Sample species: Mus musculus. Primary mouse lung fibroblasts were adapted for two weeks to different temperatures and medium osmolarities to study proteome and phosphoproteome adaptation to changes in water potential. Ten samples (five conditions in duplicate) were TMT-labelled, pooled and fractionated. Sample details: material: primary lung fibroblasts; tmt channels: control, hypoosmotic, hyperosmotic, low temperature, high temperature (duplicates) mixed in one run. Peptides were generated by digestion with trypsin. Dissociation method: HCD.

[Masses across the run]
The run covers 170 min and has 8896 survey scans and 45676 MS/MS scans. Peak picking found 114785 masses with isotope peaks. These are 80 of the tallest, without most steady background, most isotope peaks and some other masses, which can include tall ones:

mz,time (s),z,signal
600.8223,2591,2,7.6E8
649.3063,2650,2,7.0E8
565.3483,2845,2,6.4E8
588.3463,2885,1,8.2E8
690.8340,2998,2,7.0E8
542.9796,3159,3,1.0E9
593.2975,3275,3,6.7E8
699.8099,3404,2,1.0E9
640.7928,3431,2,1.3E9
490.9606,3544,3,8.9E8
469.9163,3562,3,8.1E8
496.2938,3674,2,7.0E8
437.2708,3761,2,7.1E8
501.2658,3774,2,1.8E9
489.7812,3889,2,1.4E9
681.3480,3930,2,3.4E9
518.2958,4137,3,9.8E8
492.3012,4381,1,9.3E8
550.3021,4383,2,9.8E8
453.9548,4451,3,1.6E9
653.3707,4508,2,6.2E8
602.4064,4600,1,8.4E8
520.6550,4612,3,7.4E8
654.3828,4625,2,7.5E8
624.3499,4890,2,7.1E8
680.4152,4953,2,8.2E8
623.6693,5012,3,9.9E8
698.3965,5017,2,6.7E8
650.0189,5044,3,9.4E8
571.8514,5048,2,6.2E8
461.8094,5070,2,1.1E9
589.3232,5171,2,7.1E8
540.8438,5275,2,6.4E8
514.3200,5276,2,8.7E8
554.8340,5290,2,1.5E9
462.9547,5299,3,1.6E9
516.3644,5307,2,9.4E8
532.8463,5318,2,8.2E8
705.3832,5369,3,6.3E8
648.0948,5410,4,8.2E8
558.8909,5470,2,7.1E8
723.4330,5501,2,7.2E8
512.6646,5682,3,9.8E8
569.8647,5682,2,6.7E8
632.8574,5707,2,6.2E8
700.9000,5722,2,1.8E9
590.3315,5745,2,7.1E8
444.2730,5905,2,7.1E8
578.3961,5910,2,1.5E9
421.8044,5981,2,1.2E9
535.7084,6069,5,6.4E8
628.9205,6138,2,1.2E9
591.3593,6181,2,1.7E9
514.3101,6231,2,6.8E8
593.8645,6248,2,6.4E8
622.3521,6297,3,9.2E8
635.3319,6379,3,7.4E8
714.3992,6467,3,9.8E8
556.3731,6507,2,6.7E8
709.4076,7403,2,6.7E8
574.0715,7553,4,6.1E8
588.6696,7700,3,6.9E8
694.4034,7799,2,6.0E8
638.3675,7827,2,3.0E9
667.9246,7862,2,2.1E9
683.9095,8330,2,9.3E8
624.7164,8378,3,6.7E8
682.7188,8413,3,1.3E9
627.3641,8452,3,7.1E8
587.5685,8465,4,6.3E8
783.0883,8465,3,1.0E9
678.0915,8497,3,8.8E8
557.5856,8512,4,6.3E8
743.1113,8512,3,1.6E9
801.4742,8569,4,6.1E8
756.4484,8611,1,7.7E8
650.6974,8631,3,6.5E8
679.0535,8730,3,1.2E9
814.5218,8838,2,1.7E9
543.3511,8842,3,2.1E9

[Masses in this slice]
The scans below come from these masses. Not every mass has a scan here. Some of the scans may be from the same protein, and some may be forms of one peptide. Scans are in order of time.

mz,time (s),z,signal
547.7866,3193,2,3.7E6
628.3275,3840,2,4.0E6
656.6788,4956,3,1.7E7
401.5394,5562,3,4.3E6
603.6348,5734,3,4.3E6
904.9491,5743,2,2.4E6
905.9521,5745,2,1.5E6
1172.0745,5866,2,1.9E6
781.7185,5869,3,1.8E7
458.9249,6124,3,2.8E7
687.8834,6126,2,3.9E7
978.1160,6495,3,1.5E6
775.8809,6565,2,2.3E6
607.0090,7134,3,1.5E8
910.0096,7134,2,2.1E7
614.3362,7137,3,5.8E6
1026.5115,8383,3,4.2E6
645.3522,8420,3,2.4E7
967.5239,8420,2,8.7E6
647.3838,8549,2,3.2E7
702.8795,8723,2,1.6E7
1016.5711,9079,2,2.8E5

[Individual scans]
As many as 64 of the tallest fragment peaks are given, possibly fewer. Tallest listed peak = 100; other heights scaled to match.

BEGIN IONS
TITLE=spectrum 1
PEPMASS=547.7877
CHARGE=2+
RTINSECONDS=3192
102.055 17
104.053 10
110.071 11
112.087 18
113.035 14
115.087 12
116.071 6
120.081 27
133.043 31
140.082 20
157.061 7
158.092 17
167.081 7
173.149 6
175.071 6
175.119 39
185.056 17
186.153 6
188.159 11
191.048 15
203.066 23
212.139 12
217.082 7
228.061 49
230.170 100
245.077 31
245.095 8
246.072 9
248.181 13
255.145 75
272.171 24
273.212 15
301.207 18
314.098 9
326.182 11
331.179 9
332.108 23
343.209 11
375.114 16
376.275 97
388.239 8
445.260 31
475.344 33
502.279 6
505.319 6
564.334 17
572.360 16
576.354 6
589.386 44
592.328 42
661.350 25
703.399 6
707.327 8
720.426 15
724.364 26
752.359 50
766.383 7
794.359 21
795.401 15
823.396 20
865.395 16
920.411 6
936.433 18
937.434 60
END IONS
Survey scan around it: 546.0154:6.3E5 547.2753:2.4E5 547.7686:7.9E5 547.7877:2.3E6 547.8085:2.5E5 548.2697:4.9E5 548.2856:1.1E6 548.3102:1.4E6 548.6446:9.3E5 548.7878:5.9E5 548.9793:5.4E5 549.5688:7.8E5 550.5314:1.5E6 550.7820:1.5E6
Sequences that fit:
  (tmt)-ASGFC(cam)APR	90%
Protein: Adenylate cyclase type 6 (Adcy6, Q01341)
What each peak is:
imm R-NH3 112.09
imm F 120.08
imm C(cam) 133.04
y_1-NH3 158.09
y_1 175.12
cleaved tag 230.17
y_2-NH3 255.15
y_2 272.17
a_1 273.21
b_1 301.21
y_3-NH3 326.18
y_3 343.21
b_2 388.24
b_3 445.26
a_4 564.33
b_4 592.33
y_6 707.33
a_5 724.36
b_5 752.36
y_7 794.36
a_6 795.40
b_6 823.40

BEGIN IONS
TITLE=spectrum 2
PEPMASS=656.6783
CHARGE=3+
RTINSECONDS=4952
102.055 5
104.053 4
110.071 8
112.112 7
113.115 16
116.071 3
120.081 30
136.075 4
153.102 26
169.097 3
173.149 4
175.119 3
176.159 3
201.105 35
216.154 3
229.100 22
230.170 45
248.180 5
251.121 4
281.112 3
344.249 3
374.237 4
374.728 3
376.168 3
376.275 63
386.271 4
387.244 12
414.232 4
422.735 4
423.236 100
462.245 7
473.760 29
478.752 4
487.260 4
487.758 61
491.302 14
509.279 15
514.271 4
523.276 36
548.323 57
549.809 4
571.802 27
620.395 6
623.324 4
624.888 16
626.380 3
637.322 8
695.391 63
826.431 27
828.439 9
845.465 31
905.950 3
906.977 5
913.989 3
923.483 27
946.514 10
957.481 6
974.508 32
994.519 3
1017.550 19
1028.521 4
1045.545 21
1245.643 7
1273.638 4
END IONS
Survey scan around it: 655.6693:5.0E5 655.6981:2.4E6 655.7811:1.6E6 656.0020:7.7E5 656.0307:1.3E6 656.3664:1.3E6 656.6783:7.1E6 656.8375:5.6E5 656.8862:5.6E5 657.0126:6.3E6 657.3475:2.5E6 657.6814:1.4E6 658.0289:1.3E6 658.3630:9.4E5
Sequences that fit:
  (tmt)-RVGTSDEAPMFGDK(tmt)	99%
Protein: Peptidyl-prolyl cis-trans isomerase FKBP5 (Fkbp5, Q64378)
What each peak is:
imm E 102.06
imm M 104.05
imm F 120.08
internal AP 169.10
internal PM-CO 201.11
internal PM 229.10
cleaved tag 230.17
internal PMF 376.17
y_1 376.28
b_1 386.27
b_6-H2O++ 414.23
b_6++ 423.24
y_6++ 462.25
b_7-H2O++ 478.75
b_7++ 487.76
y_2 491.30
b_8-H2O++ 514.27
b_8++ 523.28
y_3 548.32
b_9++ 571.80
b_4-NH3 626.38
b_10++ 637.32
y_4 695.39
y_5 826.43
b_6-NH3 828.44
b_6 845.47
y_6 923.48
a_7 946.51
b_7-NH3 957.48
b_7 974.51
y_7 994.52
a_8 1017.55
b_8-NH3 1028.52
b_8 1045.55
a_10 1245.64
b_10 1273.64

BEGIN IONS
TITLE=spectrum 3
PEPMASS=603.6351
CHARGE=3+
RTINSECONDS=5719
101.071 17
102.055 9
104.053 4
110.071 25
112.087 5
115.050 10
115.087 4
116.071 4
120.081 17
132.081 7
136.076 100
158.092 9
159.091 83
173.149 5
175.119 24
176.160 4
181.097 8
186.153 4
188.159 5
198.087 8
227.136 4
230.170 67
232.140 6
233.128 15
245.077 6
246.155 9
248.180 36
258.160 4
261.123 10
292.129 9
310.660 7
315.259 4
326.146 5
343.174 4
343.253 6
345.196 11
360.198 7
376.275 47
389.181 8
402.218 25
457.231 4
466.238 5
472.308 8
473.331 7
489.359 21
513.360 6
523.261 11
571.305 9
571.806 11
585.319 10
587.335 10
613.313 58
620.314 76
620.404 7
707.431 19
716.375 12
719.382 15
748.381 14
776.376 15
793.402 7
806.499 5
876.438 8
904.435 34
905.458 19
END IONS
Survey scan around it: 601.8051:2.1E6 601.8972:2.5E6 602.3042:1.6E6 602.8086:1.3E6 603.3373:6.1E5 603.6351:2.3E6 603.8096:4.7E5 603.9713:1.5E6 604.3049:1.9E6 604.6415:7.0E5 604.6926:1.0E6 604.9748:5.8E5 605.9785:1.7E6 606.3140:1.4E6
Sequences that fit:
  (tmt)-DGPNYQWVPYQGR	99%
Protein: Semaphorin-3A (Sema3a, O08665)
What each peak is:
imm Q 101.07
imm R-NH3 112.09
imm Y 136.08
y_1-NH3 158.09
imm W 159.09
y_1 175.12
cleaved tag 230.17
y_2 232.14
internal PY-CO 233.13
internal PY 261.12
internal YQ 292.13
y_5++ 310.66
y_3-NH3 343.17
b_1 345.20
y_3 360.20
internal PYQ 389.18
b_2 402.22
y_4 523.26
a_4 585.32
b_4 613.31
y_5 620.31
y_6 719.38
a_5 748.38
b_5 776.38
a_6 876.44
b_6 904.44
y_7 905.46

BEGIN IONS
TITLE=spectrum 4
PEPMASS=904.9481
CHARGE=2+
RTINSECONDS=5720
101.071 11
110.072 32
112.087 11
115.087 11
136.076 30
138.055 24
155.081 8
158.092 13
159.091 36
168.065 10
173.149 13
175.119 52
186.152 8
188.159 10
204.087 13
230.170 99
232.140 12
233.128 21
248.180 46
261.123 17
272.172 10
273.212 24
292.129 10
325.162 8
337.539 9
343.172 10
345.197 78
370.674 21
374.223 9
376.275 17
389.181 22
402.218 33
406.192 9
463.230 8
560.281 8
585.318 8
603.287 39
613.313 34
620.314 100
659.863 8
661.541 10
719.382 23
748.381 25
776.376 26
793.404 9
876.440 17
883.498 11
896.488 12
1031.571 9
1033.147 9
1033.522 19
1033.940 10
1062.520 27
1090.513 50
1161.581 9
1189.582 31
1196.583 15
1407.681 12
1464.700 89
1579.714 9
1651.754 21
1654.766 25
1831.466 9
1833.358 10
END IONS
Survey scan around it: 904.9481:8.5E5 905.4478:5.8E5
The same neutral mass as scan 3, in a different charge state and at about the same time. Recurring here: scan 3's b_1, b_2, b_4, b_5, y_1, y_2, y_5 and y_6.
Sequences that fit:
  (tmt)-DGPNYQWVPYQGR	99%
Protein: Semaphorin-3A (Sema3a, O08665)
What each peak is:
imm Q 101.07
imm R-NH3 112.09
imm Y 136.08
internal GP 155.08
y_1-NH3 158.09
imm W 159.09
y_1 175.12
cleaved tag 230.17
y_2 232.14
internal PY-CO 233.13
internal PY 261.12
internal YQ 292.13
y_3-NH3 343.17
b_1 345.20
a_2 374.22
internal PYQ 389.18
b_2 402.22
a_4 585.32
y_5-NH3 603.29
b_4 613.31
y_5 620.31
y_6 719.38
a_5 748.38
b_5 776.38
y_8 1033.52
a_7 1062.52
b_7 1090.51
a_8 1161.58
b_8 1189.58
y_9 1196.58
y_11 1407.68
y_12 1464.70

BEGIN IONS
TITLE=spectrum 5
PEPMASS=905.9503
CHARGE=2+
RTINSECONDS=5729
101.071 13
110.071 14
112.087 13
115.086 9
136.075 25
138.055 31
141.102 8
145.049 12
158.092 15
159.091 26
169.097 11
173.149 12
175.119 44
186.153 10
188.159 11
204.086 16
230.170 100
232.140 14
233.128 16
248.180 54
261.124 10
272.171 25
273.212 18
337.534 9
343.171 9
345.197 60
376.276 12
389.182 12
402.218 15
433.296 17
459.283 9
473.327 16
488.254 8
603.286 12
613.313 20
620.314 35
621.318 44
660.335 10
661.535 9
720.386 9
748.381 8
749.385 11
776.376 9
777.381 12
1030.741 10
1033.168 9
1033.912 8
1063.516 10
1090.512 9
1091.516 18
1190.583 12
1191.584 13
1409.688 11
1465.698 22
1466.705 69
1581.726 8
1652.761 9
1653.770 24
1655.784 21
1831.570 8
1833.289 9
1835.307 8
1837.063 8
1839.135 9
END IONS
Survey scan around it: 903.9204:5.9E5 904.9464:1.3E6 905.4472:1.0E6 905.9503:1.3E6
Sequences that fit:
  (tmt)-DGPNYQWVPYQGR selected as M+2	95%
Protein: Semaphorin-3A (Sema3a, O08665)
What each peak is:
imm Q 101.07
imm R-NH3 112.09
imm Y 136.08
y_1-NH3 158.09
imm W 159.09
y_1 175.12
cleaved tag 230.17
y_2 232.14
y_3-NH3 343.17
b_1 345.20
internal PYQ 389.18
b_2 402.22
y_5-NH3 603.29
b_4 613.31
y_5 620.31
y_5 isotope 621.32
a_5 748.38
a_5 isotope 749.39
b_5 776.38
b_5 isotope 777.38
b_7 1090.51
b_7 isotope 1091.52

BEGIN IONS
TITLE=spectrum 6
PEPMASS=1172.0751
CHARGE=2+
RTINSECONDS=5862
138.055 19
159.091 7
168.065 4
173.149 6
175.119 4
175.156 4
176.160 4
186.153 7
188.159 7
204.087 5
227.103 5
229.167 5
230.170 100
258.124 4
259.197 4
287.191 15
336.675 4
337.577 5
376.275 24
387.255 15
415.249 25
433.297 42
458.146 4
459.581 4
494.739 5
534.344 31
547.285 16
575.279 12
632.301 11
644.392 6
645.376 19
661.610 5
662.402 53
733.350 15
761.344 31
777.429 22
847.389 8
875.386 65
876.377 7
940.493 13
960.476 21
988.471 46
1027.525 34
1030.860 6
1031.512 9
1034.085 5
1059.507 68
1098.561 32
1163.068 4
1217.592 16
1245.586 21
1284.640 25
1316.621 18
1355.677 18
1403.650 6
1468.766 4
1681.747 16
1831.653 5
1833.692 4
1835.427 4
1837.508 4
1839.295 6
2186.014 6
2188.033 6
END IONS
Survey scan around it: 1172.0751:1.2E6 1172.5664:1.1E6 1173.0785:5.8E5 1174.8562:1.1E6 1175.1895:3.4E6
Sequences that fit:
  (tmt)-GQC(cam)GENLAWASYDQTGK(tmt)	99%
Protein: Golgi-associated plant pathogenesis-related protein 1 (Glipr2, Q9CYL5)
What each peak is:
imm W 159.09
cleaved tag 230.17
internal AW 258.12
a_1 259.20
b_1 287.19
y_1 376.28
a_2 387.26
b_2 415.25
y_2 433.30
y_3 534.34
a_3 547.29
b_3 575.28
b_4 632.30
y_4-H2O 644.39
y_4-NH3 645.38
y_4 662.40
a_5 733.35
b_5 761.34
y_5 777.43
a_6 847.39
b_6 875.39
y_6 940.49
a_7 960.48
b_7 988.47
y_7 1027.53
a_8 1031.51
b_8 1059.51
y_8 1098.56
precursor-H2O++ 1163.07
a_9 1217.59
b_9 1245.59
y_9 1284.64
b_10 1316.62
y_10 1355.68
b_11 1403.65
y_11 1468.77
b_13 1681.75

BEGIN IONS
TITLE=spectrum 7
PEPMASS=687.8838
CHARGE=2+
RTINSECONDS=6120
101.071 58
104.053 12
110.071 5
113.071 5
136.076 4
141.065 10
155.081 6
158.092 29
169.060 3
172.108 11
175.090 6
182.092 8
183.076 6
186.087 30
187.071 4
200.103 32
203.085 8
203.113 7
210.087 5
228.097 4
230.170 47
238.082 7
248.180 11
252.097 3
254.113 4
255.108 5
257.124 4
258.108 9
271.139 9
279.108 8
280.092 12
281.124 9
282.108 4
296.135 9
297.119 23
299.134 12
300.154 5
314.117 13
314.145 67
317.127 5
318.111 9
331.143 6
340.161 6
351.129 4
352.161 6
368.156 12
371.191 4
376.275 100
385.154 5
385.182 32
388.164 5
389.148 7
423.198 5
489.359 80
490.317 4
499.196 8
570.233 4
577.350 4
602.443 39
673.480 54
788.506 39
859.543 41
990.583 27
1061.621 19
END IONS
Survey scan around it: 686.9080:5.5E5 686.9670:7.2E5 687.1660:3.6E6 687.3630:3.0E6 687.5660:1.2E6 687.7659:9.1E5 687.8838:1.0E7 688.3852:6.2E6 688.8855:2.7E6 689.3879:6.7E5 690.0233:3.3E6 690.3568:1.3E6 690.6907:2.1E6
Sequences that fit:
  NAQAMADALLK(tmt)	99%
Protein: Serine hydroxymethyltransferase, mitochondrial (Shmt2, Q9CZN7)
What each peak is:
imm Q 101.07
imm M 104.05
a_2 158.09
b_2-NH3 169.06
internal AQ-CO 172.11
internal AM-CO 175.09
b_2 186.09
internal AD 187.07
internal AQ 200.10
internal AM 203.09
cleaved tag 230.17
internal ADA 258.11
internal AQA 271.14
b_3-H2O 296.14
b_3-NH3 297.12
internal DAL 300.15
b_3 314.15
internal MAD 318.11
internal QAM 331.14
b_4-NH3 368.16
internal ADAL 371.19
y_1 376.28
b_4 385.18
internal AMAD 389.15
y_2 489.36
b_5-NH3 499.20
b_6-NH3 570.23
y_3 602.44
y_4 673.48
y_5 788.51
y_6 859.54
y_7 990.58
y_8 1061.62

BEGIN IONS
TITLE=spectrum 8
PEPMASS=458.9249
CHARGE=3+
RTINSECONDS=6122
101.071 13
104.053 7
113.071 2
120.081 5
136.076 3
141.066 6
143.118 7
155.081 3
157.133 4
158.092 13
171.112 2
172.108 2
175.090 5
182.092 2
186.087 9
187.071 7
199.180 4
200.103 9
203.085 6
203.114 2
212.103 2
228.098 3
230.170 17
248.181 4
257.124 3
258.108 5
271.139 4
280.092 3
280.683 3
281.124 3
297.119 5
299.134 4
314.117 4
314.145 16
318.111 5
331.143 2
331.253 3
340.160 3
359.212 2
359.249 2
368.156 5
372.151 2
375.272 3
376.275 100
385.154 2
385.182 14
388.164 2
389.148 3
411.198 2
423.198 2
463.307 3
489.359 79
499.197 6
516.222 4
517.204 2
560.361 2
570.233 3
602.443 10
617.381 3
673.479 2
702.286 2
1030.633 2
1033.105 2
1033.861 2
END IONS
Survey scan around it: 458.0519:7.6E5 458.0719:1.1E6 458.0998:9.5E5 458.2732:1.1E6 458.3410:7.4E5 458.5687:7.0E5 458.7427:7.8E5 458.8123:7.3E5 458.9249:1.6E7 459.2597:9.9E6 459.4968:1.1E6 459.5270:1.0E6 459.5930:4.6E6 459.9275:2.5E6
The same neutral mass as scan 7, at another charge and at about the same time. Shared peaks include that scan's b_2, b_3, b_4, y_1, y_2, y_3 and y_4.
Sequences that fit:
  NAQAMADALLK(tmt)	99%
Protein: Serine hydroxymethyltransferase, mitochondrial (Shmt2, Q9CZN7)
What each peak is:
imm Q 101.07
imm M 104.05
a_2 158.09
internal AQ-CO 172.11
internal AM-CO 175.09
b_2 186.09
internal AD 187.07
internal AQ 200.10
internal AM 203.09
cleaved tag 230.17
internal ADA 258.11
internal AQA 271.14
b_3-NH3 297.12
b_3 314.15
internal MAD 318.11
internal QAM 331.14
y_1-NH3 359.25
b_4-NH3 368.16
y_1 376.28
b_4 385.18
internal AMAD 389.15
y_2 489.36
b_5-NH3 499.20
b_5 516.22
b_6-NH3 570.23
y_3 602.44
y_4 673.48
b_7 702.29

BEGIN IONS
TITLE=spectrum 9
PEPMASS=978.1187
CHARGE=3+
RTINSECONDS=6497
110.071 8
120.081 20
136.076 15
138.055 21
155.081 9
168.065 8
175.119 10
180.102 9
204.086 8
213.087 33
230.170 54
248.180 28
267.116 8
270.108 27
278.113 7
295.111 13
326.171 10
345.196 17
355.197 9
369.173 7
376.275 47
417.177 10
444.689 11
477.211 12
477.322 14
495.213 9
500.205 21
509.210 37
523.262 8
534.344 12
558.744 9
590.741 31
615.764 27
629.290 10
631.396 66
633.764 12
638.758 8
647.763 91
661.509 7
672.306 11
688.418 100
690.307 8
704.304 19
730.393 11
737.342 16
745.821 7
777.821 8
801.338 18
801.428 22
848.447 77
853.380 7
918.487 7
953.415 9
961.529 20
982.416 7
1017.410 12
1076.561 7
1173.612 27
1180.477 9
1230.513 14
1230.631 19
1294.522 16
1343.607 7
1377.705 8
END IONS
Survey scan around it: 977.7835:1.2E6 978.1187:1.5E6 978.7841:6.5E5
Sequences that fit:
  (tmt)-GQDTVAIEGFTDEENIESGGEGQYR selected as M+2	45%
  (tmt)-GQDTVAIEGFTDEEN(deam)IESGGEGQYR selected as M+1	15%
  anything else	40%
A deamidated peptide is hard to tell from a heavier isotope of the unmodified one.
Protein: Glutamine and serine-rich protein 1 (Qser1, A0A338P6K9), if the peptide is right
What each peak is for the leading candidate:
imm F 120.08
imm Y 136.08
y_1 175.12
cleaved tag 230.17
y_4 523.26
b_5 730.39
b_6 801.43
y_8 853.38
y_9 982.42

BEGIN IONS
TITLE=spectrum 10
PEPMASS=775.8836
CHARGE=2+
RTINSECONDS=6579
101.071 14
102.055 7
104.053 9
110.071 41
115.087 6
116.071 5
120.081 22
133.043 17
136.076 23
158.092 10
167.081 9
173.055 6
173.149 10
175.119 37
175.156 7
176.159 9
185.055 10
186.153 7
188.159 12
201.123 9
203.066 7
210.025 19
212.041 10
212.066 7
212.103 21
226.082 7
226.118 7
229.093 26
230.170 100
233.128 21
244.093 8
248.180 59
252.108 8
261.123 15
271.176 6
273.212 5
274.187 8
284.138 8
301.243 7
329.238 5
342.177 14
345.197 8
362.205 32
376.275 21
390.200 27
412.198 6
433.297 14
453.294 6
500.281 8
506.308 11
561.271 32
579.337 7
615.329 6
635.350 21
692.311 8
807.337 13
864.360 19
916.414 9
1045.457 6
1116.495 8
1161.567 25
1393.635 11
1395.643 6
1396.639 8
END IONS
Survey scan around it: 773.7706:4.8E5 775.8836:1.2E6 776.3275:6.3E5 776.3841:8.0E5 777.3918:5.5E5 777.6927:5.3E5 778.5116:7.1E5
Sequences that fit:
  (tmt)-C(cam)PWQDEAFIR	99%
Protein: Adenylate cyclase type 6 (Adcy6, Q01341)
What each peak is:
imm Q 101.07
imm E 102.06
imm F 120.08
imm C(cam) 133.04
y_1-NH3 158.09
y_1 175.12
cleaved tag 230.17
y_2-NH3 271.18
a_1 362.21
b_1 390.20
internal PWQ 412.20
y_4 506.31
y_5 635.35
b_5 916.41
b_6 1045.46
b_7 1116.50
y_9 1161.57

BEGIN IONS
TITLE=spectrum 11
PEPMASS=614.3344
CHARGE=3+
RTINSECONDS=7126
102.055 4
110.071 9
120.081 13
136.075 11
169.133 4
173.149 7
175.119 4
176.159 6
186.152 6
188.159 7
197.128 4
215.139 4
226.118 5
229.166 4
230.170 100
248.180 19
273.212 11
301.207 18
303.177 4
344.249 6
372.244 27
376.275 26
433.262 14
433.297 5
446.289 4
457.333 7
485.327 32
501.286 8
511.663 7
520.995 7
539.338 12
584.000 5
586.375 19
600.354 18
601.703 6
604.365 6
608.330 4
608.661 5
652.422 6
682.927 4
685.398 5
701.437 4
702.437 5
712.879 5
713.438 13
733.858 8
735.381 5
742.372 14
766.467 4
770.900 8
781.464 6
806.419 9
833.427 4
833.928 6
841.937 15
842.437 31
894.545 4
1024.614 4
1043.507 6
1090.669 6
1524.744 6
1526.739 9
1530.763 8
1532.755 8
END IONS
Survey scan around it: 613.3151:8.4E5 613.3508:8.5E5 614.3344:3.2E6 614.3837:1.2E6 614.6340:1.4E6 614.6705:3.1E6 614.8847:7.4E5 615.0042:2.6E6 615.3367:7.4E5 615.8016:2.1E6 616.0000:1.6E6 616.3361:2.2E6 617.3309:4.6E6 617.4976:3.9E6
Sequences that fit: unidentified

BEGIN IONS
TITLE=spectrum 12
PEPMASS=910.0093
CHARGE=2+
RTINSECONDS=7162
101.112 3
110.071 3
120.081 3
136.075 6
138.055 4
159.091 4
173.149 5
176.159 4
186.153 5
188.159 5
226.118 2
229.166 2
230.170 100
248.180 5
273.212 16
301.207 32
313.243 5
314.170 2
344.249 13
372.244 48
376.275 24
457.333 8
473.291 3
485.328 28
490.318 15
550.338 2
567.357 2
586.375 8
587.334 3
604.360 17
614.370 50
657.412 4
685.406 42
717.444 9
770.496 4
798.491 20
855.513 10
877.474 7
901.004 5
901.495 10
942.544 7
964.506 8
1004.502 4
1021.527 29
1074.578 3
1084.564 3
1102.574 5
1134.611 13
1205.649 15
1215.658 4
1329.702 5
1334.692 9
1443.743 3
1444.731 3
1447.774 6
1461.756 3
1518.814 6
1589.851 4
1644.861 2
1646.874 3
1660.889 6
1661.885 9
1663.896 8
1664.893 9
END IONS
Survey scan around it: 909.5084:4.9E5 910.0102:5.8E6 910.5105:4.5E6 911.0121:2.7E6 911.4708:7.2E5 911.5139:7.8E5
Sequences that fit:
  (tmt)-AALEALGSC(cam)LNNK(tmt)	99%
Protein: Serine hydroxymethyltransferase, mitochondrial (Shmt2, Q9CZN7)
What each peak is:
cleaved tag 230.17
a_1 273.21
b_1 301.21
internal ALE 314.17
a_2 344.25
b_2 372.24
y_1 376.28
a_3 457.33
y_2-NH3 473.29
b_3 485.33
y_2 490.32
a_4 586.38
y_3-NH3 587.33
y_3 604.36
b_4 614.37
a_5 657.41
b_5 685.41
y_4 717.44
a_6 770.50
b_6 798.49
b_7 855.51
y_5 877.47
precursor-H2O++ 901.00
precursor-NH3++ 901.50
b_8 942.54
y_6 964.51
y_7-NH3 1004.50
y_7 1021.53
a_9 1074.58
b_9-H2O 1084.56
b_9 1102.57
y_8 1134.61
y_9 1205.65
b_10 1215.66
b_11 1329.70
y_10 1334.69
b_12 1443.74
y_11 1447.77
y_12 1518.81

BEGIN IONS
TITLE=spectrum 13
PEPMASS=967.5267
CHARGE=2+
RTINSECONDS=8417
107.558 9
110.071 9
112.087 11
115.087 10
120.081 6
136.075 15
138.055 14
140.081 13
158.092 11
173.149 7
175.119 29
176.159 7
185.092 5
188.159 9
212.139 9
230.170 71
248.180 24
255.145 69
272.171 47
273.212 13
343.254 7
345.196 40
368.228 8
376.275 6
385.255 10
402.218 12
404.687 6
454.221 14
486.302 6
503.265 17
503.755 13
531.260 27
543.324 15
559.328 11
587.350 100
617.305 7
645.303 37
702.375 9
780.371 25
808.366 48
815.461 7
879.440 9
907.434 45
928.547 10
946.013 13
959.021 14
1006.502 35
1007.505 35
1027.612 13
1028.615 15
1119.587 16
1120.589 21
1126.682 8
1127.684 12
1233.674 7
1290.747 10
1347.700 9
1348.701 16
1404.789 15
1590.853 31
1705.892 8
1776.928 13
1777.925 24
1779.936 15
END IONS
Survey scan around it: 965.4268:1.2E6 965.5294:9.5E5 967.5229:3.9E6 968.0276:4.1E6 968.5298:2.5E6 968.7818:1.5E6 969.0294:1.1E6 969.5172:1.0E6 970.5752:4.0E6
Sequences that fit:
  (tmt)-DGENYVVLLDTTLPR	99%
Protein: BOS complex subunit NOMO1 (Nomo1, Q6GQT9)
What each peak is:
imm R-NH3 112.09
imm Y 136.08
y_1-NH3 158.09
y_1 175.12
cleaved tag 230.17
y_2-NH3 255.15
y_2 272.17
b_1 345.20
y_3-NH3 368.23
y_3 385.26
b_2 402.22
y_4 486.30
a_3 503.27
b_3 531.26
y_5 587.35
a_4 617.31
b_4 645.30
y_6 702.38
a_5 780.37
b_5 808.37
y_7 815.46
a_6 879.44
b_6 907.43
y_8 928.55
b_7 1006.50
b_7 isotope 1007.51
y_9 1027.61
y_9 isotope 1028.62
b_8 1119.59
b_8 isotope 1120.59
y_10 1126.68
b_10 1347.70

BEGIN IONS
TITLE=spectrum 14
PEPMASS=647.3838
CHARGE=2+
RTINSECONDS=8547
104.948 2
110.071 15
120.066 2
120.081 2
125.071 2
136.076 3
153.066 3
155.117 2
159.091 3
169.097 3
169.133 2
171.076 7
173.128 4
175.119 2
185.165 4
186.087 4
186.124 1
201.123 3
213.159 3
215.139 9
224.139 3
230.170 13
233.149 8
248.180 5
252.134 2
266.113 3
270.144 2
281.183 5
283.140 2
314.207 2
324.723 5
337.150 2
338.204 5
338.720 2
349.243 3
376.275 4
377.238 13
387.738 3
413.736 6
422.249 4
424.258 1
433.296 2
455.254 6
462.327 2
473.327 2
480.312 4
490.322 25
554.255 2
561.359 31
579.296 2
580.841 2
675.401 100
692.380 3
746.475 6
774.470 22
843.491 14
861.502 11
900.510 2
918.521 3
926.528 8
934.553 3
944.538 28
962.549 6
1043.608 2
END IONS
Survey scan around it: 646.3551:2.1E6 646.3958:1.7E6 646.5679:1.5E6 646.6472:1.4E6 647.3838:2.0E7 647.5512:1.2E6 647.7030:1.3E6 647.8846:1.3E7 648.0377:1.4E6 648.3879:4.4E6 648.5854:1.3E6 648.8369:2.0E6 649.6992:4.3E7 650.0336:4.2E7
Sequences that fit: unidentified

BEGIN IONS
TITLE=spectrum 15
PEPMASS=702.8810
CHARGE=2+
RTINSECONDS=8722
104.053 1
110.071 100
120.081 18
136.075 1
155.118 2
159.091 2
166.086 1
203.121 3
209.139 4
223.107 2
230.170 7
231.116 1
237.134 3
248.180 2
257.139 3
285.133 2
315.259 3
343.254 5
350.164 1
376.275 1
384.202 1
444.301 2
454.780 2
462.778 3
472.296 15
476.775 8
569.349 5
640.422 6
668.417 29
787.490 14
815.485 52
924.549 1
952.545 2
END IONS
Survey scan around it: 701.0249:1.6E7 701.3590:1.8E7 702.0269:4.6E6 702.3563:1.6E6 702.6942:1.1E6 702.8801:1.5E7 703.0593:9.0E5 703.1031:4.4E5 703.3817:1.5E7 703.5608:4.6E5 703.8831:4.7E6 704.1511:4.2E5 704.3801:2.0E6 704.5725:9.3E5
Sequences that fit:
  (tmt)-IEPVFHVMGF	99%
Protein: BOS complex subunit NOMO1 (Nomo1, Q6GQT9)
What each peak is:
imm M 104.05
imm H 110.07
imm F 120.08
y_1 166.09
internal VM-CO 203.12
internal HV-CO 209.14
y_2 223.11
cleaved tag 230.17
internal VM 231.12
internal HV 237.13
internal FH-CO 257.14
internal FH 285.13
a_1 315.26
b_1 343.25
internal VFH 384.20
a_2 444.30
b_2 472.30
b_6++ 476.78
b_3 569.35
a_4 640.42
b_4 668.42
a_5 787.49
b_5 815.49
a_6 924.55
b_6 952.55

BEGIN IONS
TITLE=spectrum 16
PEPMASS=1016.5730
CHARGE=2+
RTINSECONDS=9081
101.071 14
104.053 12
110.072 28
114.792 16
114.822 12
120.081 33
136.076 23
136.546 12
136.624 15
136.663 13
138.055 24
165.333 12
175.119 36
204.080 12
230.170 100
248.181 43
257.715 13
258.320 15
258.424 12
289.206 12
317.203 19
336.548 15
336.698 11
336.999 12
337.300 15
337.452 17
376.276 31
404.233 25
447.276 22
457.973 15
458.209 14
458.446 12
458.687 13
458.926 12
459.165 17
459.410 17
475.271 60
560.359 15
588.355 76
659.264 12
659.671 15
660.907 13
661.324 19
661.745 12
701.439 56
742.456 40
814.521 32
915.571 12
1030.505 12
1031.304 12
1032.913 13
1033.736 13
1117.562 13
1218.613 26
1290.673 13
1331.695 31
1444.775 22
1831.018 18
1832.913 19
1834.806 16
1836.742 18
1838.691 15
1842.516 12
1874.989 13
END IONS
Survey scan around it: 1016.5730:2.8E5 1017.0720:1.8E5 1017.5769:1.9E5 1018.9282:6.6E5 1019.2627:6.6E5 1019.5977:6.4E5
Sequences that fit:
  (tmt)-SSALLLTMEDLLQAAAR	99%
Protein: Peroxisomal ATPase PEX6 (Pex6, Q99LC9)
What each peak is:
imm Q 101.07
imm M 104.05
y_1 175.12
cleaved tag 230.17
a_1 289.21
b_1 317.20
b_2 404.23
a_3 447.28
b_3 475.27
a_4 560.36
b_4 588.36
b_5 701.44
y_7 742.46
b_6 814.52
b_7 915.57
y_10 1117.56
y_11 1218.61
b_10 1290.67
y_12 1331.70
y_13 1444.78

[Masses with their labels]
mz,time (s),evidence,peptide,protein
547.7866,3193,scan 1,(tmt)-ASGFC(cam)APR,Adcy6
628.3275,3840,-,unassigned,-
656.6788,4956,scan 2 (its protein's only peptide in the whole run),(tmt)-RVGTSDEAPMFGDK(tmt),Fkbp5 (rests on one peptide)
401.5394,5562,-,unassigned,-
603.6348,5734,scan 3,(tmt)-DGPNYQWVPYQGR,Sema3a
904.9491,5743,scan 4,(tmt)-DGPNYQWVPYQGR,Sema3a
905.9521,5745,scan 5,(tmt)-DGPNYQWVPYQGR selected as M+2,Sema3a
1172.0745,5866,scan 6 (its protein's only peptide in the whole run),(tmt)-GQC(cam)GENLAWASYDQTGK(tmt),Glipr2 (rests on one peptide)
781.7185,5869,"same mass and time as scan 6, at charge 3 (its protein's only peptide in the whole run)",(tmt)-GQC(cam)GENLAWASYDQTGK(tmt),Glipr2 (rests on one peptide)
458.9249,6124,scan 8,NAQAMADALLK(tmt),Shmt2
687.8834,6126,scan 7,NAQAMADALLK(tmt),Shmt2
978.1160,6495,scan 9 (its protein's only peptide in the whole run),(tmt)-GQDTVAIEGFTDEENIESGGEGQYR selected as M+2 (only a guess),"Qser1, if the peptide is right (rests on one peptide)"
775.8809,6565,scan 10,(tmt)-C(cam)PWQDEAFIR,Adcy6
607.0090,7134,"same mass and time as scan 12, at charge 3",(tmt)-AALEALGSC(cam)LNNK(tmt),Shmt2
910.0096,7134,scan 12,(tmt)-AALEALGSC(cam)LNNK(tmt),Shmt2
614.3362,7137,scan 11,unassigned,-
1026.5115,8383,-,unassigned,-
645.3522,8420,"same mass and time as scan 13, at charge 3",(tmt)-DGENYVVLLDTTLPR,Nomo1
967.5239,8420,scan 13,(tmt)-DGENYVVLLDTTLPR,Nomo1
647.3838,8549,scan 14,unassigned,-
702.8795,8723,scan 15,(tmt)-IEPVFHVMGF,Nomo1
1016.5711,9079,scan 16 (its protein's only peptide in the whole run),(tmt)-SSALLLTMEDLLQAAAR,Pex6 (rests on one peptide)

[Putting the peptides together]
- Scans 1 and 10: 2 peptides of Adenylate cyclase type 6 (Adcy6, Q01341). These scans cover residues 34-41 and 62-71 of its 1165 residues.
- Scans 7, 8 and 12: 2 peptides of Serine hydroxymethyltransferase, mitochondrial (Shmt2, Q9CZN7). These scans cover residues 83-95 and 357-367 of its 504 residues.
- Scans 13 and 15: 2 peptides of BOS complex subunit NOMO1 (Nomo1, Q6GQT9). These scans cover residues 312-321 and 1098-1112 of its 1214 residues.